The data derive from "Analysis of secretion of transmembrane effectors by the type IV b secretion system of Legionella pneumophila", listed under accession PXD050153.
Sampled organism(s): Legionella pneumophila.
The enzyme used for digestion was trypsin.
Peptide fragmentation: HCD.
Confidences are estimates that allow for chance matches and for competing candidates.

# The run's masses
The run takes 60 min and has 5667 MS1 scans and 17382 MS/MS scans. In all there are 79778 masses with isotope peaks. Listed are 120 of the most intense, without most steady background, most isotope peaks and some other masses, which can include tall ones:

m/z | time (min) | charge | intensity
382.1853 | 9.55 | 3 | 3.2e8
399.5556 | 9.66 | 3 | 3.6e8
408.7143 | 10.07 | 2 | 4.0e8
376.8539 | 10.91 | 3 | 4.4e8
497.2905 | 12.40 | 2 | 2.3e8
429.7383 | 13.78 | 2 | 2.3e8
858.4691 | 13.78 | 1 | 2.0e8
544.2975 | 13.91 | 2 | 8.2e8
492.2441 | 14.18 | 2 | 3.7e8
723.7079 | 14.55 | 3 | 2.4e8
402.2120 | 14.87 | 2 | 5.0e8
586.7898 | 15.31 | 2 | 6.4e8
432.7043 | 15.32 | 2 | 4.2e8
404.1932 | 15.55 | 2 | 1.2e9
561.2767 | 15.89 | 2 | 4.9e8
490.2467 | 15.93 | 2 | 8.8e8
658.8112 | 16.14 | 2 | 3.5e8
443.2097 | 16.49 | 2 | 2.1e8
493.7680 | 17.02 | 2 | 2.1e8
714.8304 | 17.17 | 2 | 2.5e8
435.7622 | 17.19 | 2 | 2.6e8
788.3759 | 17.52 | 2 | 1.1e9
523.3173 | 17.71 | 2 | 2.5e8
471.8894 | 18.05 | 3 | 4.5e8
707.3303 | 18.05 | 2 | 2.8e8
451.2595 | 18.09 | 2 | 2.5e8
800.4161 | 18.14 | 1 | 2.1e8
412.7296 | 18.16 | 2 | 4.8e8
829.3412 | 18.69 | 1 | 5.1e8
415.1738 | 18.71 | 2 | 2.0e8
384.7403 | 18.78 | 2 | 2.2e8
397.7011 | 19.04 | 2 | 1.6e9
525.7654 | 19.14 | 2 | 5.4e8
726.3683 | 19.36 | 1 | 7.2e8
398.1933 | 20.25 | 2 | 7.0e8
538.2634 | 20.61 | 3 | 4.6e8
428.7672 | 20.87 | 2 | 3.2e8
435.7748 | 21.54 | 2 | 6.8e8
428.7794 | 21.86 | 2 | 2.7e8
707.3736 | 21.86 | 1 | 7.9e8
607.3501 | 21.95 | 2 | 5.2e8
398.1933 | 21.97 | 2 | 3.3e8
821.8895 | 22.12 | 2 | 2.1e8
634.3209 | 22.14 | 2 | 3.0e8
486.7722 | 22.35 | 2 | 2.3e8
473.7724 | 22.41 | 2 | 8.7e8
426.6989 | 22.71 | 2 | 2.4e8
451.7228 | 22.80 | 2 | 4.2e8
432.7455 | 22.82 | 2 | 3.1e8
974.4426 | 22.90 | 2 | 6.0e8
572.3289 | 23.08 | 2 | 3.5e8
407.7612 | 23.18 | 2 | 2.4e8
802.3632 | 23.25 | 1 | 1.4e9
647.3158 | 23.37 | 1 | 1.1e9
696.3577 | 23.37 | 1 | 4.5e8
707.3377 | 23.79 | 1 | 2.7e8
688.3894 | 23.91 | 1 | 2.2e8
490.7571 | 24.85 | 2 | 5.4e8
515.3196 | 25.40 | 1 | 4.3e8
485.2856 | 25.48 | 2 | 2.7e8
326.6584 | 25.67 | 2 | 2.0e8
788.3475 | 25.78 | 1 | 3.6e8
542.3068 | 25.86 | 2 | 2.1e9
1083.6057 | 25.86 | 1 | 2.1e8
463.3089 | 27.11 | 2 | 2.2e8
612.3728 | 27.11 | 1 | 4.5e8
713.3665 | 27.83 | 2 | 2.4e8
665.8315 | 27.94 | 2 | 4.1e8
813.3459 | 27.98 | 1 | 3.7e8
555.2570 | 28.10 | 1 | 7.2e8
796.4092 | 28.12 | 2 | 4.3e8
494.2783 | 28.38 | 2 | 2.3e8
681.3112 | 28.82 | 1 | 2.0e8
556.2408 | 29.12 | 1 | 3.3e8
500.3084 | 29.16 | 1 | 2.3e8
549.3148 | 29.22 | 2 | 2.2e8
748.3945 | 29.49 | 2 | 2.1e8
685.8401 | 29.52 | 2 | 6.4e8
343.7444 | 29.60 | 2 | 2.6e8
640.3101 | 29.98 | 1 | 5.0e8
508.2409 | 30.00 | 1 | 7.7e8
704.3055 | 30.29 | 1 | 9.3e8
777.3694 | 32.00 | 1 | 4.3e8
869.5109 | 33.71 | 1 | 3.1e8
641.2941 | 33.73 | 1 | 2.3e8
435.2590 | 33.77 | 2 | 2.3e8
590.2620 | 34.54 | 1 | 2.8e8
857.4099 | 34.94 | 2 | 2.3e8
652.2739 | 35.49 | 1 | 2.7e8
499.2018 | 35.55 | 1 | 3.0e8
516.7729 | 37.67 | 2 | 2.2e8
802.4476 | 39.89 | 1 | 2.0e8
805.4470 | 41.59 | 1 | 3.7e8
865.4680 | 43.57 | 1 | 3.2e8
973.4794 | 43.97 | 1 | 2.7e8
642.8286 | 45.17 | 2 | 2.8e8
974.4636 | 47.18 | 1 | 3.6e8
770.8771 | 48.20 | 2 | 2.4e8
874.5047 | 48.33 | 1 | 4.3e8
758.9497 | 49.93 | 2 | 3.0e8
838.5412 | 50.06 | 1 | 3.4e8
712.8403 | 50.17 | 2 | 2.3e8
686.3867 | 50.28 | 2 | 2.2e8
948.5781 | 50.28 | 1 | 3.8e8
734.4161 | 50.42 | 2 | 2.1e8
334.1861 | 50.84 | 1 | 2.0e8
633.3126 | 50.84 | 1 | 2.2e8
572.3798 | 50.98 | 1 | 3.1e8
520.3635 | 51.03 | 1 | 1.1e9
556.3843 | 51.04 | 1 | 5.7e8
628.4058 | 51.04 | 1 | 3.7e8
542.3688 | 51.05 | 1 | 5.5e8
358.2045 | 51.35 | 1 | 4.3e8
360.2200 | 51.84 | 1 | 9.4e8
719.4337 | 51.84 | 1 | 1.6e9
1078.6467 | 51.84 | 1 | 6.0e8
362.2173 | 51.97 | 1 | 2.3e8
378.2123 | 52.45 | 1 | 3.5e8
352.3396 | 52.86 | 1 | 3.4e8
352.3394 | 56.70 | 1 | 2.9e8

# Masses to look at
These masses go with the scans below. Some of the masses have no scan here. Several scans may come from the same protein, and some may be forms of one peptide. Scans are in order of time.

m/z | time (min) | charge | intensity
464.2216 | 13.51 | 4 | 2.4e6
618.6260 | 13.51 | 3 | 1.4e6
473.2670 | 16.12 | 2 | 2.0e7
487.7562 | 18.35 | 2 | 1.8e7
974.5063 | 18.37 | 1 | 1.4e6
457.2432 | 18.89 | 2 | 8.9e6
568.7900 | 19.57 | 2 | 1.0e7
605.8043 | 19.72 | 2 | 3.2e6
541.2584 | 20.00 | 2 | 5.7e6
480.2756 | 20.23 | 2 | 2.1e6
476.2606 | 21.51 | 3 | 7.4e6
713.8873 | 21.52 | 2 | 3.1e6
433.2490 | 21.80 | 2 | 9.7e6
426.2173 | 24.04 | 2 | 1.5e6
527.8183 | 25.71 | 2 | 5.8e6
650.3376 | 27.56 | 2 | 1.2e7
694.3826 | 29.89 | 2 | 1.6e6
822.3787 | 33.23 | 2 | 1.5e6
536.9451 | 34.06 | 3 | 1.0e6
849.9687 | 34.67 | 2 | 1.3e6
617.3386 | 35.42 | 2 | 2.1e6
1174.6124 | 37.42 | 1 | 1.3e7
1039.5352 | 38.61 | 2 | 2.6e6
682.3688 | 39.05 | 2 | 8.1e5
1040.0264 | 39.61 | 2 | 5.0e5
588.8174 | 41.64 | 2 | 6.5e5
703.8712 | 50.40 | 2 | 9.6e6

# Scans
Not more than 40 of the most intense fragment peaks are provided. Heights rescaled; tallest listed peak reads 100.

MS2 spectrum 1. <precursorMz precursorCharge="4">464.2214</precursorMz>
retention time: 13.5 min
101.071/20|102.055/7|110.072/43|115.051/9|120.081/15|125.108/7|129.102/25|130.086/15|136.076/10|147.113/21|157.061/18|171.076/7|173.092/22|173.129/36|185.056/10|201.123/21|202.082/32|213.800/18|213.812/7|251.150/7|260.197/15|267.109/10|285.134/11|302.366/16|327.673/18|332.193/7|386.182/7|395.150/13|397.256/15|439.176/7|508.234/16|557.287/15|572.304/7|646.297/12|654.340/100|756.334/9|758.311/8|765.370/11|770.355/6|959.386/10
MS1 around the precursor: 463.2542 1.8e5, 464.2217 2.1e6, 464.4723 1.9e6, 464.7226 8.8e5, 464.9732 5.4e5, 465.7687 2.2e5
Assignments: 147.113 [y1]; 260.197 [y2]; 397.256 [y3]; 557.287 [y4]; 654.340 [y5]; 327.673 [y5^2+]; 646.297 [y10^2+]; 770.355 [y12^2+]; 201.123 [b2]; 129.102 [y1-H2O]; 130.086 [y1-NH3]; 765.370 [y6-NH3]; 173.129 [a2]; 202.082 [int SN]; 251.150 [int HL]; 267.109 [int HE]; 285.134 [int FH]; 386.182 [int TFH]; 395.150 [int PC(+57.02)H]; 508.234 [int PC(+57.02)HL]; 101.071 [Imm-Q]; 102.055 [Imm-E]; 110.072 [Imm-H]; 120.081 [Imm-F]
Peptide call: LSNTFHEENQPC(+57.02)HLK - 0.99
Protein: Electron transfer flavoprotein-ubiquinone oxidoreductase (JBJ86_02290, A0AAN5SZP2)

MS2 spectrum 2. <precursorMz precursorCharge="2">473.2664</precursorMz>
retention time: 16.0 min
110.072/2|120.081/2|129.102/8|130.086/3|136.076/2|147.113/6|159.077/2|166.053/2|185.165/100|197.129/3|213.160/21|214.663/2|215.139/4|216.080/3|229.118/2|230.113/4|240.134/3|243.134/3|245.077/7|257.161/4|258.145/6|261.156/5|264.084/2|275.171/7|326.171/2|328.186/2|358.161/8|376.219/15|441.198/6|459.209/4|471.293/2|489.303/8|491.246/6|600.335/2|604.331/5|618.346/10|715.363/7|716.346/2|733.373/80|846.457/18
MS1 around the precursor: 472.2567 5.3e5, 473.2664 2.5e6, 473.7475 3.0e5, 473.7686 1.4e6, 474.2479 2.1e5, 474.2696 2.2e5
Assignments: 147.113 [y1]; 275.171 [y2]; 376.219 [y3]; 489.303 [y4]; 618.346 [y5]; 733.373 [y6]; 846.457 [y7]; 213.160 [b2]; 328.186 [b3]; 129.102 [y1-H2O]; 130.086 [y1-NH3]; 257.161 [y2-H2O]; 258.145 [y2-NH3]; 471.293 [y4-H2O]; 600.335 [y5-H2O]; 715.363 [y6-H2O]; 716.346 [y6-NH3]; 185.165 [a2]; 197.129 [int LT-H2O]; 215.139 [int LT]; 229.118 [int ID]; 230.113 [int TQ]; 243.134 [int EL]; 245.077 [int DE]; 358.161 [int IDE]; 459.209 [int DELT]
Peptide call: VIDELTQK - 0.99
Protein: Shikimate kinase (aroK, Q5ZX01)

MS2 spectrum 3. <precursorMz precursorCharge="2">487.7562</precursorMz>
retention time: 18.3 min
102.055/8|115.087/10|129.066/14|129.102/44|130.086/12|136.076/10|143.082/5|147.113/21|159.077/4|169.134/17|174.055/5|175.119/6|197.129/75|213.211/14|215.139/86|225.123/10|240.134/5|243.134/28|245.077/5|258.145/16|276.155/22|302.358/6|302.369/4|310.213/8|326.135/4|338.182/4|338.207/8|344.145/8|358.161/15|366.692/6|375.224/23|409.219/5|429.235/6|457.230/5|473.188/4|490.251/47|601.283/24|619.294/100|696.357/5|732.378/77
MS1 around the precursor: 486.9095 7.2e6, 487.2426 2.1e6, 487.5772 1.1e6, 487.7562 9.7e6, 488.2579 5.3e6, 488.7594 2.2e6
Assignments: 147.113 [y1]; 276.155 [y2]; 375.224 [y3]; 490.251 [y4]; 619.294 [y5]; 732.378 [y6]; 366.692 [y6^2+]; 243.134 [b2]; 129.102 [y1-H2O]; 130.086 [y1-NH3]; 258.145 [y2-H2O]; 601.283 [y5-H2O]; 225.123 [b2-H2O]; 338.207 [b3-H2O]; 102.055 [a1]; 215.139 [a2]; 245.077 [int ED]; 326.135 [int EDV-H2O]; 344.145 [int EDV]; 358.161 [int IED]; 457.230 [int IEDV]; 473.188 [int EDVE]
Peptide call: EIIEDVEK - 0.99
Protein: Electron transfer flavoprotein-ubiquinone oxidoreductase (JBJ86_02290, A0AAN5SZP2)

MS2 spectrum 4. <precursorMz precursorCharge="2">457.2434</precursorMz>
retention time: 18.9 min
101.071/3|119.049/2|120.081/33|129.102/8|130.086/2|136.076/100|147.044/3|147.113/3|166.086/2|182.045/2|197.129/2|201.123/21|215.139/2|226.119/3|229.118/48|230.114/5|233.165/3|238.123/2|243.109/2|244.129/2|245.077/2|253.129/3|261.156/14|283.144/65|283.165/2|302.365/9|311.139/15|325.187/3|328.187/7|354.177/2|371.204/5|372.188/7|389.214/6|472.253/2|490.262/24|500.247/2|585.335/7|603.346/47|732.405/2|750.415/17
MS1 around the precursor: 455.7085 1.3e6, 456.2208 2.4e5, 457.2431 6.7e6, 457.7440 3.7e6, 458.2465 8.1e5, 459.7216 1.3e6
Assignments: 147.113 [y1]; 261.156 [y2]; 389.214 [y3]; 490.262 [y4]; 603.346 [y5]; 750.415 [y6]; 311.139 [b2]; 129.102 [y1-H2O]; 130.086 [y1-NH3]; 244.129 [y2-NH3]; 371.204 [y3-H2O]; 372.188 [y3-NH3]; 472.253 [y4-H2O]; 585.335 [y5-H2O]; 732.405 [y6-H2O]; 283.144 [a2]; 197.129 [int LT-H2O]; 215.139 [int LT]; 230.114 [int TQ]; 243.109 [int QN]; 101.071 [Imm-Q]; 120.081 [Imm-F]; 136.076 [Imm-Y]
Peptide call: YFLTQNK - 0.99
Protein: Electron transfer flavoprotein-ubiquinone oxidoreductase (JBJ86_02290, A0AAN5SZP2)

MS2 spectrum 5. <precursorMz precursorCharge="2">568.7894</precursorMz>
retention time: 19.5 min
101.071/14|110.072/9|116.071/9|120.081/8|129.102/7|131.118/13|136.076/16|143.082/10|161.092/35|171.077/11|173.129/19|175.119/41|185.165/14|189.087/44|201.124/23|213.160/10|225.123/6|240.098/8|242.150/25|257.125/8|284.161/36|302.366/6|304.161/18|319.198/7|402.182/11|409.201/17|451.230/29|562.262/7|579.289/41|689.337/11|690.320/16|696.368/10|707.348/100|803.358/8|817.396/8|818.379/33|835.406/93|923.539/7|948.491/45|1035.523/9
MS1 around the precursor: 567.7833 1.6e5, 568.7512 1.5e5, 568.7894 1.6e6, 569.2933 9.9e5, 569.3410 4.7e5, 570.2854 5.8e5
Assignments: 175.119 [y1]; 304.161 [y2]; 451.230 [y3]; 579.289 [y4]; 707.348 [y5]; 835.406 [y6]; 948.491 [y7]; 1035.523 [y8]; 189.087 [b2]; 562.262 [y4-NH3]; 689.337 [y5-H2O]; 690.320 [y5-NH3]; 817.396 [y6-H2O]; 818.379 [y6-NH3]; 409.201 [y6-H2O^2+]; 171.077 [b2-H2O]; 284.161 [b3-H2O]; 161.092 [a2]; 173.129 [int SL-CO]; 201.124 [int SL]; 242.150 [int LQ]; 257.125 [int QQ]; 101.071 [Imm-Q]; 120.081 [Imm-F]
Peptide call: TSLQQQFER - 0.99
Protein: Shikimate kinase (aroK, Q5ZX01)

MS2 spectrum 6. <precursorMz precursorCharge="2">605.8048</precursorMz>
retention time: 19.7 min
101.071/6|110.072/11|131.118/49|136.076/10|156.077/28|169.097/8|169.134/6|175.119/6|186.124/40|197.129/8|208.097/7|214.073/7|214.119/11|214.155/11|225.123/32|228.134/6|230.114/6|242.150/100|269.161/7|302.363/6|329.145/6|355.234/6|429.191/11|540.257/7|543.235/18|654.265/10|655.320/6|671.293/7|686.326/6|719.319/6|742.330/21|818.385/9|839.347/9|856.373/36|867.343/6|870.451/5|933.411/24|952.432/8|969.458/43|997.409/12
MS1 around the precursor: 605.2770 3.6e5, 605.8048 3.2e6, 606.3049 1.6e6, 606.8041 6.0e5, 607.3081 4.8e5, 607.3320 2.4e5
Assignments: 156.077 [y1]; 269.161 [y2]; 429.191 [y3]; 543.235 [y4]; 671.293 [y5]; 742.330 [y6]; 856.373 [y7]; 969.458 [y8]; 242.150 [b2]; 355.234 [b3]; 654.265 [y5-NH3]; 839.347 [y7-NH3]; 952.432 [y8-NH3]; 225.123 [b2-NH3]; 214.155 [a2]; 228.134 [int IN]; 101.071 [Imm-Q]; 110.072 [Imm-H]
Peptide call: LQINAQNC(+57.02)IH - 0.99
Protein: Electron transfer flavoprotein-ubiquinone oxidoreductase (JBJ86_02290, A0AAN5SZP2)

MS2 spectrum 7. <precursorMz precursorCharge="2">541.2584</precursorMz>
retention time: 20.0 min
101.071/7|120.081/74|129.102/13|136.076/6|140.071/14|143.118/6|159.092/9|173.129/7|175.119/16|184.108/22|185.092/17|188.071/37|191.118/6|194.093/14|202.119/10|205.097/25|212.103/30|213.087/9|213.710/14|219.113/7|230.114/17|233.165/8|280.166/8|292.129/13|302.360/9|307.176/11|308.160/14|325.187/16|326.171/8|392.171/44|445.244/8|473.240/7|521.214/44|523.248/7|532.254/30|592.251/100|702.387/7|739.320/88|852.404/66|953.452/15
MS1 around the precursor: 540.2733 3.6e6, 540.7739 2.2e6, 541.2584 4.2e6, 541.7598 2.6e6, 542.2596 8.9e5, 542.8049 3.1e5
Assignments: 175.119 [y1]; 392.171 [y3]; 521.214 [y4]; 592.251 [y5]; 739.320 [y6]; 852.404 [y7]; 953.452 [y8]; 230.114 [b2]; 212.103 [b2-H2O]; 213.087 [b2-NH3]; 325.187 [b3-H2O]; 326.171 [b3-NH3]; 473.240 [b4-NH3]; 101.071 [a1]; 202.119 [a2]; 532.254 [precursor-H2O^2+]; 191.118 [int FA-CO]; 219.113 [int FA]; 120.081 [Imm-F]
Peptide call: QTLFAEGC(+57.02)R - 0.99
Protein: Electron transfer flavoprotein-ubiquinone oxidoreductase (JBJ86_02290, A0AAN5SZP2)

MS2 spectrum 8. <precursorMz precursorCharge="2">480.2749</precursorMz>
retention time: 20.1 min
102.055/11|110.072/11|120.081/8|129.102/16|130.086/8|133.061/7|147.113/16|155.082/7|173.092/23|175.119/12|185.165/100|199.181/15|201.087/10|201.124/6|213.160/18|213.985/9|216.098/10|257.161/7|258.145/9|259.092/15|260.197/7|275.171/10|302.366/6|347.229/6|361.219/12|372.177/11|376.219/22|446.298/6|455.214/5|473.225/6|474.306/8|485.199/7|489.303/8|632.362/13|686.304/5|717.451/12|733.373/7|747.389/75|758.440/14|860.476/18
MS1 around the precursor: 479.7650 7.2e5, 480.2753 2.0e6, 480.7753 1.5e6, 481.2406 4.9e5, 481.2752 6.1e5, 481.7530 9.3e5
Against scan 2, this peptide measures about 14.02 Da heavier. Recurring here: scan 2's b2, y1, y2, y3 and y4. Shifted by that mass: that scan's y5 to 632.362, y6 to 747.389, y7 to 860.476.
Assignments: 147.113 [y1]; 275.171 [y2]; 376.219 [y3]; 489.303 [y4]; 632.362 [y5]; 747.389 [y6]; 860.476 [y7]; 213.160 [b2]; 129.102 [y1-H2O]; 130.086 [y1-NH3]; 257.161 [y2-H2O]; 258.145 [y2-NH3]; 185.165 [a2]; 259.092 [int DE(+14.02)]; 372.177 [int IDE(+14.02)]; 473.225 [int DE(+14.02)LT]
Peptide call: VIDE(+14.02)LTQK - 0.90
Protein: Shikimate kinase (aroK, Q5ZX01)

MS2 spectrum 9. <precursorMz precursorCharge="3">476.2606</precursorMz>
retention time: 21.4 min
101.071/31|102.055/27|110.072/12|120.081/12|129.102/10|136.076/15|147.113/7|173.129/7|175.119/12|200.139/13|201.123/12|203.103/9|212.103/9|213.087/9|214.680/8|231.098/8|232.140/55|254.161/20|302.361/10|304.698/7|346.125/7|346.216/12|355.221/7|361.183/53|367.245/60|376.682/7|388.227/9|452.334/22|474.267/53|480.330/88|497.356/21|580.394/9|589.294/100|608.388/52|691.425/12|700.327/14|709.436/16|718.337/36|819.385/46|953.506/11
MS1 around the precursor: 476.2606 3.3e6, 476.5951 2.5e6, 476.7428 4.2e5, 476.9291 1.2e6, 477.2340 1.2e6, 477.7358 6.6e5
Assignments: 175.119 [y1]; 232.140 [y2]; 361.183 [y3]; 474.267 [y4]; 589.294 [y5]; 718.337 [y6]; 819.385 [y7]; 254.161 [b2]; 367.245 [b3]; 480.330 [b4]; 608.388 [b5]; 304.698 [b5^2+]; 709.436 [b6]; 355.221 [b6^2+]; 953.506 [b8]; 700.327 [y6-H2O]; 691.425 [b6-H2O]; 346.216 [b6-H2O^2+]; 452.334 [a4]; 580.394 [a5]; 203.103 [int TE-CO]; 213.087 [int TE-H2O]; 231.098 [int TE]; 346.125 [int TED]; 101.071 [Imm-Q]; 102.055 [Imm-E]
Peptide call: RPLLQTEDLEGR - 0.99
Protein: Shikimate kinase (aroK, Q5ZX01)

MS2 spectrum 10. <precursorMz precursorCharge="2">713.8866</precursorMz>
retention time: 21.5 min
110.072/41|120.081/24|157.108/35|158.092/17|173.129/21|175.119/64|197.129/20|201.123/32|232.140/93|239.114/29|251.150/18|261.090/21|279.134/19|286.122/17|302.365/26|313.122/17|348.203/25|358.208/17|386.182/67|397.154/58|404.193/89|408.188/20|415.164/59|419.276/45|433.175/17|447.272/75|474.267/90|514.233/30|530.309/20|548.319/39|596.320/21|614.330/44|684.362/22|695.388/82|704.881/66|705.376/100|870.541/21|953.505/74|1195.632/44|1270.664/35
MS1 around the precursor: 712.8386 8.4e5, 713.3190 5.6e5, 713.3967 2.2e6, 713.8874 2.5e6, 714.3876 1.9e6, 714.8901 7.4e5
Same neutral mass as scan 9, at another charge and at about the same time. Recurring here: scan 9's b8, y1, y2 and y4.
Assignments: 175.119 [y1]; 232.140 [y2]; 474.267 [y4]; 1270.664 [y11]; 953.505 [b8]; 1195.632 [b10]; 157.108 [y1-H2O]; 158.092 [y1-NH3]; 704.881 [precursor-H2O^2+]; 705.376 [precursor-NH3^2+]
Peptide call: RPLLQTEDLEGR - 0.90
Protein: Shikimate kinase (aroK, Q5ZX01)

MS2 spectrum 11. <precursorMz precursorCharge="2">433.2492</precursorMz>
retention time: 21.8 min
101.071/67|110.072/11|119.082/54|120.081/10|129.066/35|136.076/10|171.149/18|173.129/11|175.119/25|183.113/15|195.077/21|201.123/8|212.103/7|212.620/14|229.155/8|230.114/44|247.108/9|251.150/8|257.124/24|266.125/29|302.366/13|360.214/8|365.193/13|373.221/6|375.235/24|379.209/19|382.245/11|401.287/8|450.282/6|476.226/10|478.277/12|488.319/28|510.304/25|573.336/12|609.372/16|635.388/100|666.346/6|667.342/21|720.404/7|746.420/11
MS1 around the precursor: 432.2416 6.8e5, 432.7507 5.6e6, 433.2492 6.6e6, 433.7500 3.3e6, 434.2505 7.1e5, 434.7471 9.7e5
Assignments: 382.245 [y3]; 510.304 [y5]; 609.372 [y6]; 129.066 [b2]; 257.124 [b3]; 720.404 [y7-NH3]; 101.071 [a2]; 266.125 [int GAH]; 365.193 [int VGAH]; 379.209 [int GAHI]; 110.072 [Imm-H]
Peptide call: GAQVGAHIL - 0.85
Protein: Electron transfer flavoprotein-ubiquinone oxidoreductase (JBJ86_02290, A0AAN5SZP2)

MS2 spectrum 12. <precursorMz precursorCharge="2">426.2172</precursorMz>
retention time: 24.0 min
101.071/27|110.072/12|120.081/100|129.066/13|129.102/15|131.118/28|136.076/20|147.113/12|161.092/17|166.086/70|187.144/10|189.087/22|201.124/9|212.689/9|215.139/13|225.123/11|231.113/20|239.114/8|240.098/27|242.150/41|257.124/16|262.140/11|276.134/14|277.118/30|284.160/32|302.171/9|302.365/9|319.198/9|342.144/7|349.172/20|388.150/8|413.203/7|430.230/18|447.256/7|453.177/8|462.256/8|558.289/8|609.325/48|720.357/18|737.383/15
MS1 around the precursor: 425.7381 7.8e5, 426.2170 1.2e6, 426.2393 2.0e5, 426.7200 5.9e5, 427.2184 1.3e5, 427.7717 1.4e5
Assignments: 166.086 [y1]; 189.087 [b2]; 302.171 [b3]; 430.230 [b4]; 558.289 [b5]; 276.134 [y2-H2O]; 277.118 [y2-NH3]; 284.160 [b3-H2O]; 413.203 [b4-NH3]; 161.092 [a2]; 101.071 [Imm-Q]; 120.081 [Imm-F]
Peptide call: TSLQQQF - 0.98
Protein: Shikimate kinase (aroK, Q5ZX01)

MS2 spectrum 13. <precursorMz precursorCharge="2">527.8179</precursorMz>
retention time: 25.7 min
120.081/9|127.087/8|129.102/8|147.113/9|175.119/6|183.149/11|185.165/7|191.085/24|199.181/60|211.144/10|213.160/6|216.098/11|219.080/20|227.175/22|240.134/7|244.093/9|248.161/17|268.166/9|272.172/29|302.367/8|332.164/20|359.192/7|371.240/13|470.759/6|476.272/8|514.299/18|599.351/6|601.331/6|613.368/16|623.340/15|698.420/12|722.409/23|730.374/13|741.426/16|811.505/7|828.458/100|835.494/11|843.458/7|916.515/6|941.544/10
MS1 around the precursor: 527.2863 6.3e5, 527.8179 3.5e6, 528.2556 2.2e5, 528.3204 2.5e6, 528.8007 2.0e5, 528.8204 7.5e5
Assignments: 175.119 [y1]; 272.172 [y2]; 514.299 [y4]; 613.368 [y5]; 741.426 [y7]; 828.458 [y8]; 941.544 [y9]; 227.175 [b2]; 199.181 [a2]; 185.165 [int VL-CO]; 213.160 [int VL]; 216.098 [int SGA]
Peptide call: ILSGAVLEPR - 0.99
Protein: Electron transfer flavoprotein-ubiquinone oxidoreductase (JBJ86_02290, A0AAN5SZP2)

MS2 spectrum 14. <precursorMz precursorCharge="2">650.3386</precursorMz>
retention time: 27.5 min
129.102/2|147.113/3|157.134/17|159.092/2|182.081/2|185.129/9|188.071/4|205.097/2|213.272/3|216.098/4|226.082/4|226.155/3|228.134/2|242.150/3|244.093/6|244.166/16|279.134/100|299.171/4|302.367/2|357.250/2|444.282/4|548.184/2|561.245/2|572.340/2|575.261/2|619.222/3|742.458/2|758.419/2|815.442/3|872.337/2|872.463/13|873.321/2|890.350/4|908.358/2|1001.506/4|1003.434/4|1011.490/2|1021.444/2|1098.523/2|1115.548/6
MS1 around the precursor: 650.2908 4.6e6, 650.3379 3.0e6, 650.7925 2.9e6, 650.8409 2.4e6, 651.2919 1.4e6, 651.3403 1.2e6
Assignments: 147.113 [y1]; 244.166 [y2]; 357.250 [y3]; 444.282 [y4]; 572.340 [y5]; 758.419 [y6]; 815.442 [y7]; 872.463 [y8]; 1001.506 [y9]; 1115.548 [y10]; 185.129 [b2]; 299.171 [b3]; 129.102 [y1-H2O]; 226.155 [y2-H2O]; 1098.523 [y10-NH3]; 157.134 [a2]; 226.082 [int EGG-H2O]; 244.093 [int EGG]; 159.092 [Imm-W]
Peptide call: ALNEGGWQSLPK - 0.99
Protein: Electron transfer flavoprotein-ubiquinone oxidoreductase (JBJ86_02290, A0AAN5SZP2)

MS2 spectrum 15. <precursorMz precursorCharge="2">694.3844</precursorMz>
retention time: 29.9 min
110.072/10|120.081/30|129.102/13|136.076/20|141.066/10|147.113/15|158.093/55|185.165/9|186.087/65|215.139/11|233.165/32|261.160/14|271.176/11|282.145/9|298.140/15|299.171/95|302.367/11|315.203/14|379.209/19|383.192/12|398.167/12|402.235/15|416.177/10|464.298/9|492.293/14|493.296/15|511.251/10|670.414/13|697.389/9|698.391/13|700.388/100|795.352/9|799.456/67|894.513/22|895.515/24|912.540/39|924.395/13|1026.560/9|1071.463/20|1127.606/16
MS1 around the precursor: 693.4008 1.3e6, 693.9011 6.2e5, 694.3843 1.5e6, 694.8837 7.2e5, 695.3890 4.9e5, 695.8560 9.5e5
Assignments: 147.113 [y1]; 670.414 [y6]; 1026.560 [y10]; 1127.606 [y11]; 261.160 [b2]; 129.102 [y1-H2O]; 233.165 [a2]; 120.081 [Imm-F]
Peptide call: IFTGNANPELALK - 0.85
Protein: Ribose-phosphate pyrophosphokinase (prsA, A0A128SSR2)

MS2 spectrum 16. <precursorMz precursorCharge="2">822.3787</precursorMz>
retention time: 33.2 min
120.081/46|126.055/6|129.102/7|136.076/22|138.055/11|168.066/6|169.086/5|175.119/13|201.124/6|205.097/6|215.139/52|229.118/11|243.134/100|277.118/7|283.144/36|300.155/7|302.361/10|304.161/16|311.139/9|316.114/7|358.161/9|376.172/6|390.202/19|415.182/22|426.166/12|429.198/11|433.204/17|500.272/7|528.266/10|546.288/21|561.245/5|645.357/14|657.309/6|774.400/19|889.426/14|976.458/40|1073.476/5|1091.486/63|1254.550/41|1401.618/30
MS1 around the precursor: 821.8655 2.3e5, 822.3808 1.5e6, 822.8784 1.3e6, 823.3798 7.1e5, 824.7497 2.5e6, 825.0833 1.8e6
Assignments: 175.119 [y1]; 304.161 [y2]; 433.204 [y3]; 546.288 [y4]; 645.357 [y5]; 774.400 [y6]; 889.426 [y7]; 976.458 [y8]; 1091.486 [y9]; 1254.550 [y10]; 1401.618 [y11]; 243.134 [b2]; 390.202 [b3]; 1073.476 [y9-H2O]; 215.139 [a2]; 201.124 [int EV-CO]; 229.118 [int EV]; 277.118 [int EF]; 283.144 [int FY-CO]; 311.139 [int FY]; 426.166 [int FYD]; 120.081 [Imm-F]; 136.076 [Imm-Y]
Peptide call: LEFYDSDEVIEER - 0.99
Protein: Shikimate kinase (aroK, Q5ZX01)

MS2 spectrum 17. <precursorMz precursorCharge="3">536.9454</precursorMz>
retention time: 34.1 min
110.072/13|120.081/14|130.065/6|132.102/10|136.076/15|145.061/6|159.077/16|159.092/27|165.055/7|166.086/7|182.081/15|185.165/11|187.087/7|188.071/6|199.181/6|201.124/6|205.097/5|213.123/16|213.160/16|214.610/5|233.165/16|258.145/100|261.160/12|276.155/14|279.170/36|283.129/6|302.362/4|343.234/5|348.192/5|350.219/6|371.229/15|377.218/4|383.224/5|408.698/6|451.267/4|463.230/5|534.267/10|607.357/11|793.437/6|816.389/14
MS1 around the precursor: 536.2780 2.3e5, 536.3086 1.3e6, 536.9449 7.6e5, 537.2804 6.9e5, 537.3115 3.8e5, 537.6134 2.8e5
Assignments: 182.081 [y1]; 283.129 [y2]; 816.389 [y7]; 408.698 [y7^2+]; 213.160 [b2]; 350.219 [b3]; 451.267 [b4]; 607.357 [b6]; 793.437 [b7]; 185.165 [a2]; 258.145 [int TVG]; 463.230 [int PLDH]; 534.267 [int PLDHA]; 110.072 [Imm-H]; 136.076 [Imm-Y]; 159.092 [Imm-W]
Peptide call: VIHTVGWPLDHATY - 0.99
Protein: Electron transfer flavoprotein-ubiquinone oxidoreductase (JBJ86_02290, A0AAN5SZP2)

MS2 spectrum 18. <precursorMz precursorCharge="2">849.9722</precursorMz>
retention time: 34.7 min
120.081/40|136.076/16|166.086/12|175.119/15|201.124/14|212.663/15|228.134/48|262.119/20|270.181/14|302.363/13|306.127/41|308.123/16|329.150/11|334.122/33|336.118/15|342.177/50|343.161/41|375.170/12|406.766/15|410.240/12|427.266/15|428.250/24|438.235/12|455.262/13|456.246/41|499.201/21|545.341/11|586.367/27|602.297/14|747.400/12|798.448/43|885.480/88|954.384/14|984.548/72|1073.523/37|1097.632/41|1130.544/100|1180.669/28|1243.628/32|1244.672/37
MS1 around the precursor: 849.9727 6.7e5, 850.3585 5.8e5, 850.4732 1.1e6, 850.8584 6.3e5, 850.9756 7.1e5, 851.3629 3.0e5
Assignments: 175.119 [y1]; 586.367 [y6]; 798.448 [y8]; 885.480 [y9]; 984.548 [y10]; 1097.632 [y11]; 1244.672 [y12]; 228.134 [b2]; 342.177 [b3]; 455.262 [b4]; 602.297 [b5]; 1180.669 [y12-CH4SO]; 438.235 [b4-NH3]; 427.266 [a4]; 375.170 [int NIM(+15.99)]
Peptide call: LNNIM(+15.99)IVSPDVGGVVR - 0.90
Protein: Ribose-phosphate pyrophosphokinase (prsA, A0A128SSR2)

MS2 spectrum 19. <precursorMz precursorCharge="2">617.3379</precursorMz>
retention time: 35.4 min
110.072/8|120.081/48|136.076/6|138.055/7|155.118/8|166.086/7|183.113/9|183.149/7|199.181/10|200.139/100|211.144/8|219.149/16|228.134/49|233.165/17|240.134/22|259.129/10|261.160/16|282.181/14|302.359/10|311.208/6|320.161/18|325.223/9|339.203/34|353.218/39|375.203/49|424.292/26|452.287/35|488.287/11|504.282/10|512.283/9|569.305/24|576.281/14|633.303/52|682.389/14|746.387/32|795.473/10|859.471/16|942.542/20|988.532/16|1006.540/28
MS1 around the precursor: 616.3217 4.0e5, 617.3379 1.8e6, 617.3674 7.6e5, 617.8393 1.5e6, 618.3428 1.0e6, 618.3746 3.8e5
Assignments: 576.281 [y6]; 633.303 [y7]; 746.387 [y8]; 859.471 [y9]; 1006.540 [y10]; 228.134 [b2]; 375.203 [b3]; 488.287 [b4]; 512.283 [y6-CH4SO]; 569.305 [y7-CH4SO]; 682.389 [y8-CH4SO]; 795.473 [y9-CH4SO]; 942.542 [y10-CH4SO]; 200.139 [a2]; 233.165 [int IF-CO]; 261.160 [int IF]; 120.081 [Imm-F]
Peptide call: NIFLIGPM(+15.99)GAGK - 0.90
Protein: Shikimate kinase (aroK, Q5ZX01)

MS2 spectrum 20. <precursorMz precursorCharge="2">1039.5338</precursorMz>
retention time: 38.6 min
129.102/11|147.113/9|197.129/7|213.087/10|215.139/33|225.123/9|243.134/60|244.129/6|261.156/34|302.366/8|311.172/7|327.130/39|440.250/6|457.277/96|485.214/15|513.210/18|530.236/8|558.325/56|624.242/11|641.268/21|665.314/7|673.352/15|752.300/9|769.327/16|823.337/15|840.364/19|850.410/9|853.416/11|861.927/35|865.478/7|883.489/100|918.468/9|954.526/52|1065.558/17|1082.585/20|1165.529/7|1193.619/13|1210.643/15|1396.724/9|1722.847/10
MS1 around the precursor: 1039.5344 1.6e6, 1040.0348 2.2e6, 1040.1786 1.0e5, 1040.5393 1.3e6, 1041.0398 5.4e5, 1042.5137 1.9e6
Assignments: 147.113 [y1]; 261.156 [y2]; 457.277 [y4]; 558.325 [y5]; 673.352 [y6]; 883.489 [y8]; 954.526 [y9]; 1082.585 [y10]; 1210.643 [y11]; 1396.724 [y12]; 1722.847 [y15]; 861.927 [y15^2+]; 918.468 [y16^2+]; 243.134 [b2]; 129.102 [y1-H2O]; 244.129 [y2-NH3]; 440.250 [y4-NH3]; 865.478 [y8-H2O]; 1065.558 [y10-NH3]; 1193.619 [y11-NH3]; 853.416 [y15-NH3^2+]; 225.123 [b2-H2O]; 665.314 [b6-NH3]; 850.410 [b7-H2O]; 215.139 [a2]; 197.129 [int PV]; 213.087 [int PD]; 311.172 [int PVN]; 327.130 [int PDN]; 513.210 [int PDNW]; 641.268 [int PDNWQ]; 769.327 [int PDNWQQ]
Peptide call: ELLPDNWQQAPLDTPVNK - 0.99
Protein: Electron transfer flavoprotein-ubiquinone oxidoreductase (JBJ86_02290, A0AAN5SZP2)

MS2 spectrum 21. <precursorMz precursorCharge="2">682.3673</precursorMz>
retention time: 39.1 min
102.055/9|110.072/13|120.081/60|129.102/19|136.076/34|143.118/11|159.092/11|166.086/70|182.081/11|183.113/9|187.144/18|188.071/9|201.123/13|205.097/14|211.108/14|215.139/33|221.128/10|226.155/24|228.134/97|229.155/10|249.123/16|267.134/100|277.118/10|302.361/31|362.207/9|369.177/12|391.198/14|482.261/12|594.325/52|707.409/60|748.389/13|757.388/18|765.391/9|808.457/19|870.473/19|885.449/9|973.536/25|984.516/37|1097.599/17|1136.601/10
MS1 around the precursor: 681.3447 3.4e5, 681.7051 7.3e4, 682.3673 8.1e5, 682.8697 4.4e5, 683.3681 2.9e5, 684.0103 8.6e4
Assignments: 166.086 [y1]; 267.134 [y2]; 748.389 [y7]; 973.536 [y9]; 1136.601 [y10]; 228.134 [b2]; 391.198 [b3]; 885.449 [b8]; 984.516 [b9]; 1097.599 [b10]; 249.123 [y2-H2O]; 362.207 [y3-H2O]; 211.108 [b2-NH3]; 187.144 [int LT-CO]; 215.139 [int LT]; 226.155 [int PK]; 369.177 [int PDGV]; 482.261 [int PDGVL]; 594.325 [int PKPDGV]; 120.081 [Imm-F]; 136.076 [Imm-Y]
Peptide call: INYPKPDGVLTF - 0.99
Protein: Electron transfer flavoprotein-ubiquinone oxidoreductase (JBJ86_02290, A0AAN5SZP2)

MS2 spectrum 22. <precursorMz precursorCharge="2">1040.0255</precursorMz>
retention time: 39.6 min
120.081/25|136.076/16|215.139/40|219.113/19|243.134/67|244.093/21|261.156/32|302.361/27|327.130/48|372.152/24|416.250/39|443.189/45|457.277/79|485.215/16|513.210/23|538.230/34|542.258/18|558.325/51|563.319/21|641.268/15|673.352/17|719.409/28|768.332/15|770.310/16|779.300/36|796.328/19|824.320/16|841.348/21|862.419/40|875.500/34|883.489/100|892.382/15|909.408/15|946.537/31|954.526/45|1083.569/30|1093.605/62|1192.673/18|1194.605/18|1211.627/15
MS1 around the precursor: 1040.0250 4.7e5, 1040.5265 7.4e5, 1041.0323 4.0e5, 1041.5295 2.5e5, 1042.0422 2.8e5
Against scan 20, the neutral mass is about 0.98 Da heavier. Recurring here: scan 20's b2, y2, y4, y5, y6, y8 and y9. Moved by the same mass, divided by the ion's charge: that scan's y10 to 1083.569, y11 to 1211.627, y15^2+ to 862.419.
Assignments: 261.156 [y2]; 457.277 [y4]; 558.325 [y5]; 673.352 [y6]; 883.489 [y8]; 954.526 [y9]; 1083.569 [y10]; 1211.627 [y11]; 862.419 [y15^2+]; 243.134 [b2]; 1194.605 [y11-NH3]; 215.139 [a2]; 327.130 [int PDN]; 513.210 [int PDNW]; 641.268 [int PDNWQ]; 770.310 [int PDNWQQ(+0.98)]
Peptide call: ELLPDNWQQ(+0.98)APLDTPVNK - 0.98
Protein: Electron transfer flavoprotein-ubiquinone oxidoreductase (JBJ86_02290, A0AAN5SZP2)

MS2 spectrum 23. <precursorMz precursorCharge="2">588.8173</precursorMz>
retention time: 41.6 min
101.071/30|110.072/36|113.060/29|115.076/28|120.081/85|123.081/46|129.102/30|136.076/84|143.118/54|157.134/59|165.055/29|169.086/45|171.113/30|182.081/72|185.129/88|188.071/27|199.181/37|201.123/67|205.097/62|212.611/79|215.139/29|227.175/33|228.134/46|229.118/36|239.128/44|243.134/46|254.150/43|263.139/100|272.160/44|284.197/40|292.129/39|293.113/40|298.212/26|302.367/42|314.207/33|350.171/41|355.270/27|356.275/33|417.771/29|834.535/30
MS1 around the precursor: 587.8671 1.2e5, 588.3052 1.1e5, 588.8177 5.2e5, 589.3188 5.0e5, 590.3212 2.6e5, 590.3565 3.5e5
Assignments: 182.081 [y1]; 185.129 [b2]; 298.212 [b3]; 292.129 [y2-H2O]; 293.113 [y2-NH3]; 157.134 [a2]; 101.071 [Imm-Q]; 136.076 [Imm-Y]
Peptide call: LAIEVNLNQY - 0.60
Protein: Electron transfer flavoprotein-ubiquinone oxidoreductase (JBJ86_02290, A0AAN5SZP2), if the peptide is right

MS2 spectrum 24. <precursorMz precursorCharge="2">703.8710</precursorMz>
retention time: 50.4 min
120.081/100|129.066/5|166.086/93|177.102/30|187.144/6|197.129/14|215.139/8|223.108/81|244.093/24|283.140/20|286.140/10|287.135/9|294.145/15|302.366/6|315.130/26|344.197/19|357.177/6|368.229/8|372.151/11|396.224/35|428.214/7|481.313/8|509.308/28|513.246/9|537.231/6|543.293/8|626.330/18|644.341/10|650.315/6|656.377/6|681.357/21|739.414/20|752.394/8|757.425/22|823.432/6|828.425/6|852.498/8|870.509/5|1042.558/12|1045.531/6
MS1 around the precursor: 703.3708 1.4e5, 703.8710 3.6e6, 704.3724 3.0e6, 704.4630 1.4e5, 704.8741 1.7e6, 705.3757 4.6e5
Assignments: 166.086 [y1]; 223.108 [y2]; 294.145 [y3]; 537.231 [y6]; 650.315 [y7]; 1045.531 [y12]; 215.139 [b2]; 644.341 [b7]; 757.425 [b8]; 870.509 [b9]; 1042.558 [b11]; 197.129 [b2-H2O]; 344.197 [b3-H2O]; 626.330 [b7-H2O]; 739.414 [b8-H2O]; 852.498 [b9-H2O]; 187.144 [a2]; 129.066 [int GA]; 244.093 [int GDA]; 283.140 [int PGGA]; 286.140 [int IGD]; 315.130 [int GDAA]; 357.177 [int IGDA]; 396.224 [int PGGAL]; 509.308 [int PGGALI]; 120.081 [Imm-F]
Peptide call: LTFPGGALIGDAAGF - 0.99
Protein: Electron transfer flavoprotein-ubiquinone oxidoreductase (JBJ86_02290, A0AAN5SZP2)

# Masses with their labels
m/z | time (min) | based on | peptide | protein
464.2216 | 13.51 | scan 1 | LSNTFHEENQPC(+57.02)HLK | Electron transfer flavoprotein-ubiquinone oxidoreductase (A0AAN5SZP2)
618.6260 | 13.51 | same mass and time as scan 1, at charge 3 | LSNTFHEENQPC(+57.02)HLK | Electron transfer flavoprotein-ubiquinone oxidoreductase (A0AAN5SZP2)
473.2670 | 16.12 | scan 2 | VIDELTQK | aroK
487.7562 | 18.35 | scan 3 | EIIEDVEK | Electron transfer flavoprotein-ubiquinone oxidoreductase (A0AAN5SZP2)
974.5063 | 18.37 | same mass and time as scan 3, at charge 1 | EIIEDVEK | Electron transfer flavoprotein-ubiquinone oxidoreductase (A0AAN5SZP2)
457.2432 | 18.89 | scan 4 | YFLTQNK | Electron transfer flavoprotein-ubiquinone oxidoreductase (A0AAN5SZP2)
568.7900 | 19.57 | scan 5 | TSLQQQFER | aroK
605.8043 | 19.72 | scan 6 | LQINAQNC(+57.02)IH | Electron transfer flavoprotein-ubiquinone oxidoreductase (A0AAN5SZP2)
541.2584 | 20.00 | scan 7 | QTLFAEGC(+57.02)R | Electron transfer flavoprotein-ubiquinone oxidoreductase (A0AAN5SZP2)
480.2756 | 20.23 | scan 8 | VIDE(+14.02)LTQK | aroK
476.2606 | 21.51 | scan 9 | RPLLQTEDLEGR | aroK
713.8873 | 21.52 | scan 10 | RPLLQTEDLEGR | aroK
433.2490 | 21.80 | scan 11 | GAQVGAHIL | Electron transfer flavoprotein-ubiquinone oxidoreductase (A0AAN5SZP2)
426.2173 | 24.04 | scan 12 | TSLQQQF | aroK
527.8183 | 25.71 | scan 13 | ILSGAVLEPR | Electron transfer flavoprotein-ubiquinone oxidoreductase (A0AAN5SZP2)
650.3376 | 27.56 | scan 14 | ALNEGGWQSLPK | Electron transfer flavoprotein-ubiquinone oxidoreductase (A0AAN5SZP2)
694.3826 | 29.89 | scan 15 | IFTGNANPELALK | prsA
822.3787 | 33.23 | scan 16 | LEFYDSDEVIEER | aroK
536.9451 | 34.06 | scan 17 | VIHTVGWPLDHATY | Electron transfer flavoprotein-ubiquinone oxidoreductase (A0AAN5SZP2)
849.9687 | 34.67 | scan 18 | LNNIM(+15.99)IVSPDVGGVVR | prsA
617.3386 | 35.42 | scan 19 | NIFLIGPM(+15.99)GAGK | aroK
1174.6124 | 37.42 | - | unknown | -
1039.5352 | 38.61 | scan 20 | ELLPDNWQQAPLDTPVNK | Electron transfer flavoprotein-ubiquinone oxidoreductase (A0AAN5SZP2)
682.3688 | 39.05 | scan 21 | INYPKPDGVLTF | Electron transfer flavoprotein-ubiquinone oxidoreductase (A0AAN5SZP2)
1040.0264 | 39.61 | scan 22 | ELLPDNWQQ(+0.98)APLDTPVNK | Electron transfer flavoprotein-ubiquinone oxidoreductase (A0AAN5SZP2)
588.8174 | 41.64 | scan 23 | LAIEVNLNQY (uncertain) | Electron transfer flavoprotein-ubiquinone oxidoreductase (A0AAN5SZP2), if the peptide is right
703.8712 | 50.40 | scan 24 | LTFPGGALIGDAAGF | Electron transfer flavoprotein-ubiquinone oxidoreductase (A0AAN5SZP2)

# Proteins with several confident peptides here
- Scans 1, 3, 4, 6, 7, 11, 13, 14, 17, 20, 21, 22 and 24: 12 peptides of Electron transfer flavoprotein-ubiquinone oxidoreductase (JBJ86_02290, A0AAN5SZP2). These scans cover residues 45-61, 65-82, 86-92, 177-185, 227-240, 299-325, 432-443, 451-465, 494-501 and 505-514 of its 543 residues. Scan 23 may belong here too.
- Scans 2, 5, 8, 9, 10, 12, 16 and 19: 6 peptides of Shikimate kinase (aroK, Q5ZX01). These scans cover residues 8-19, 32-44, 68-75, 107-115 and 122-133 of its 175 residues.
- Scans 15 and 18: 2 peptides of Ribose-phosphate pyrophosphokinase (prsA, A0A128SSR2). These scans cover residues 6-18 and 161-176 of its 315 residues.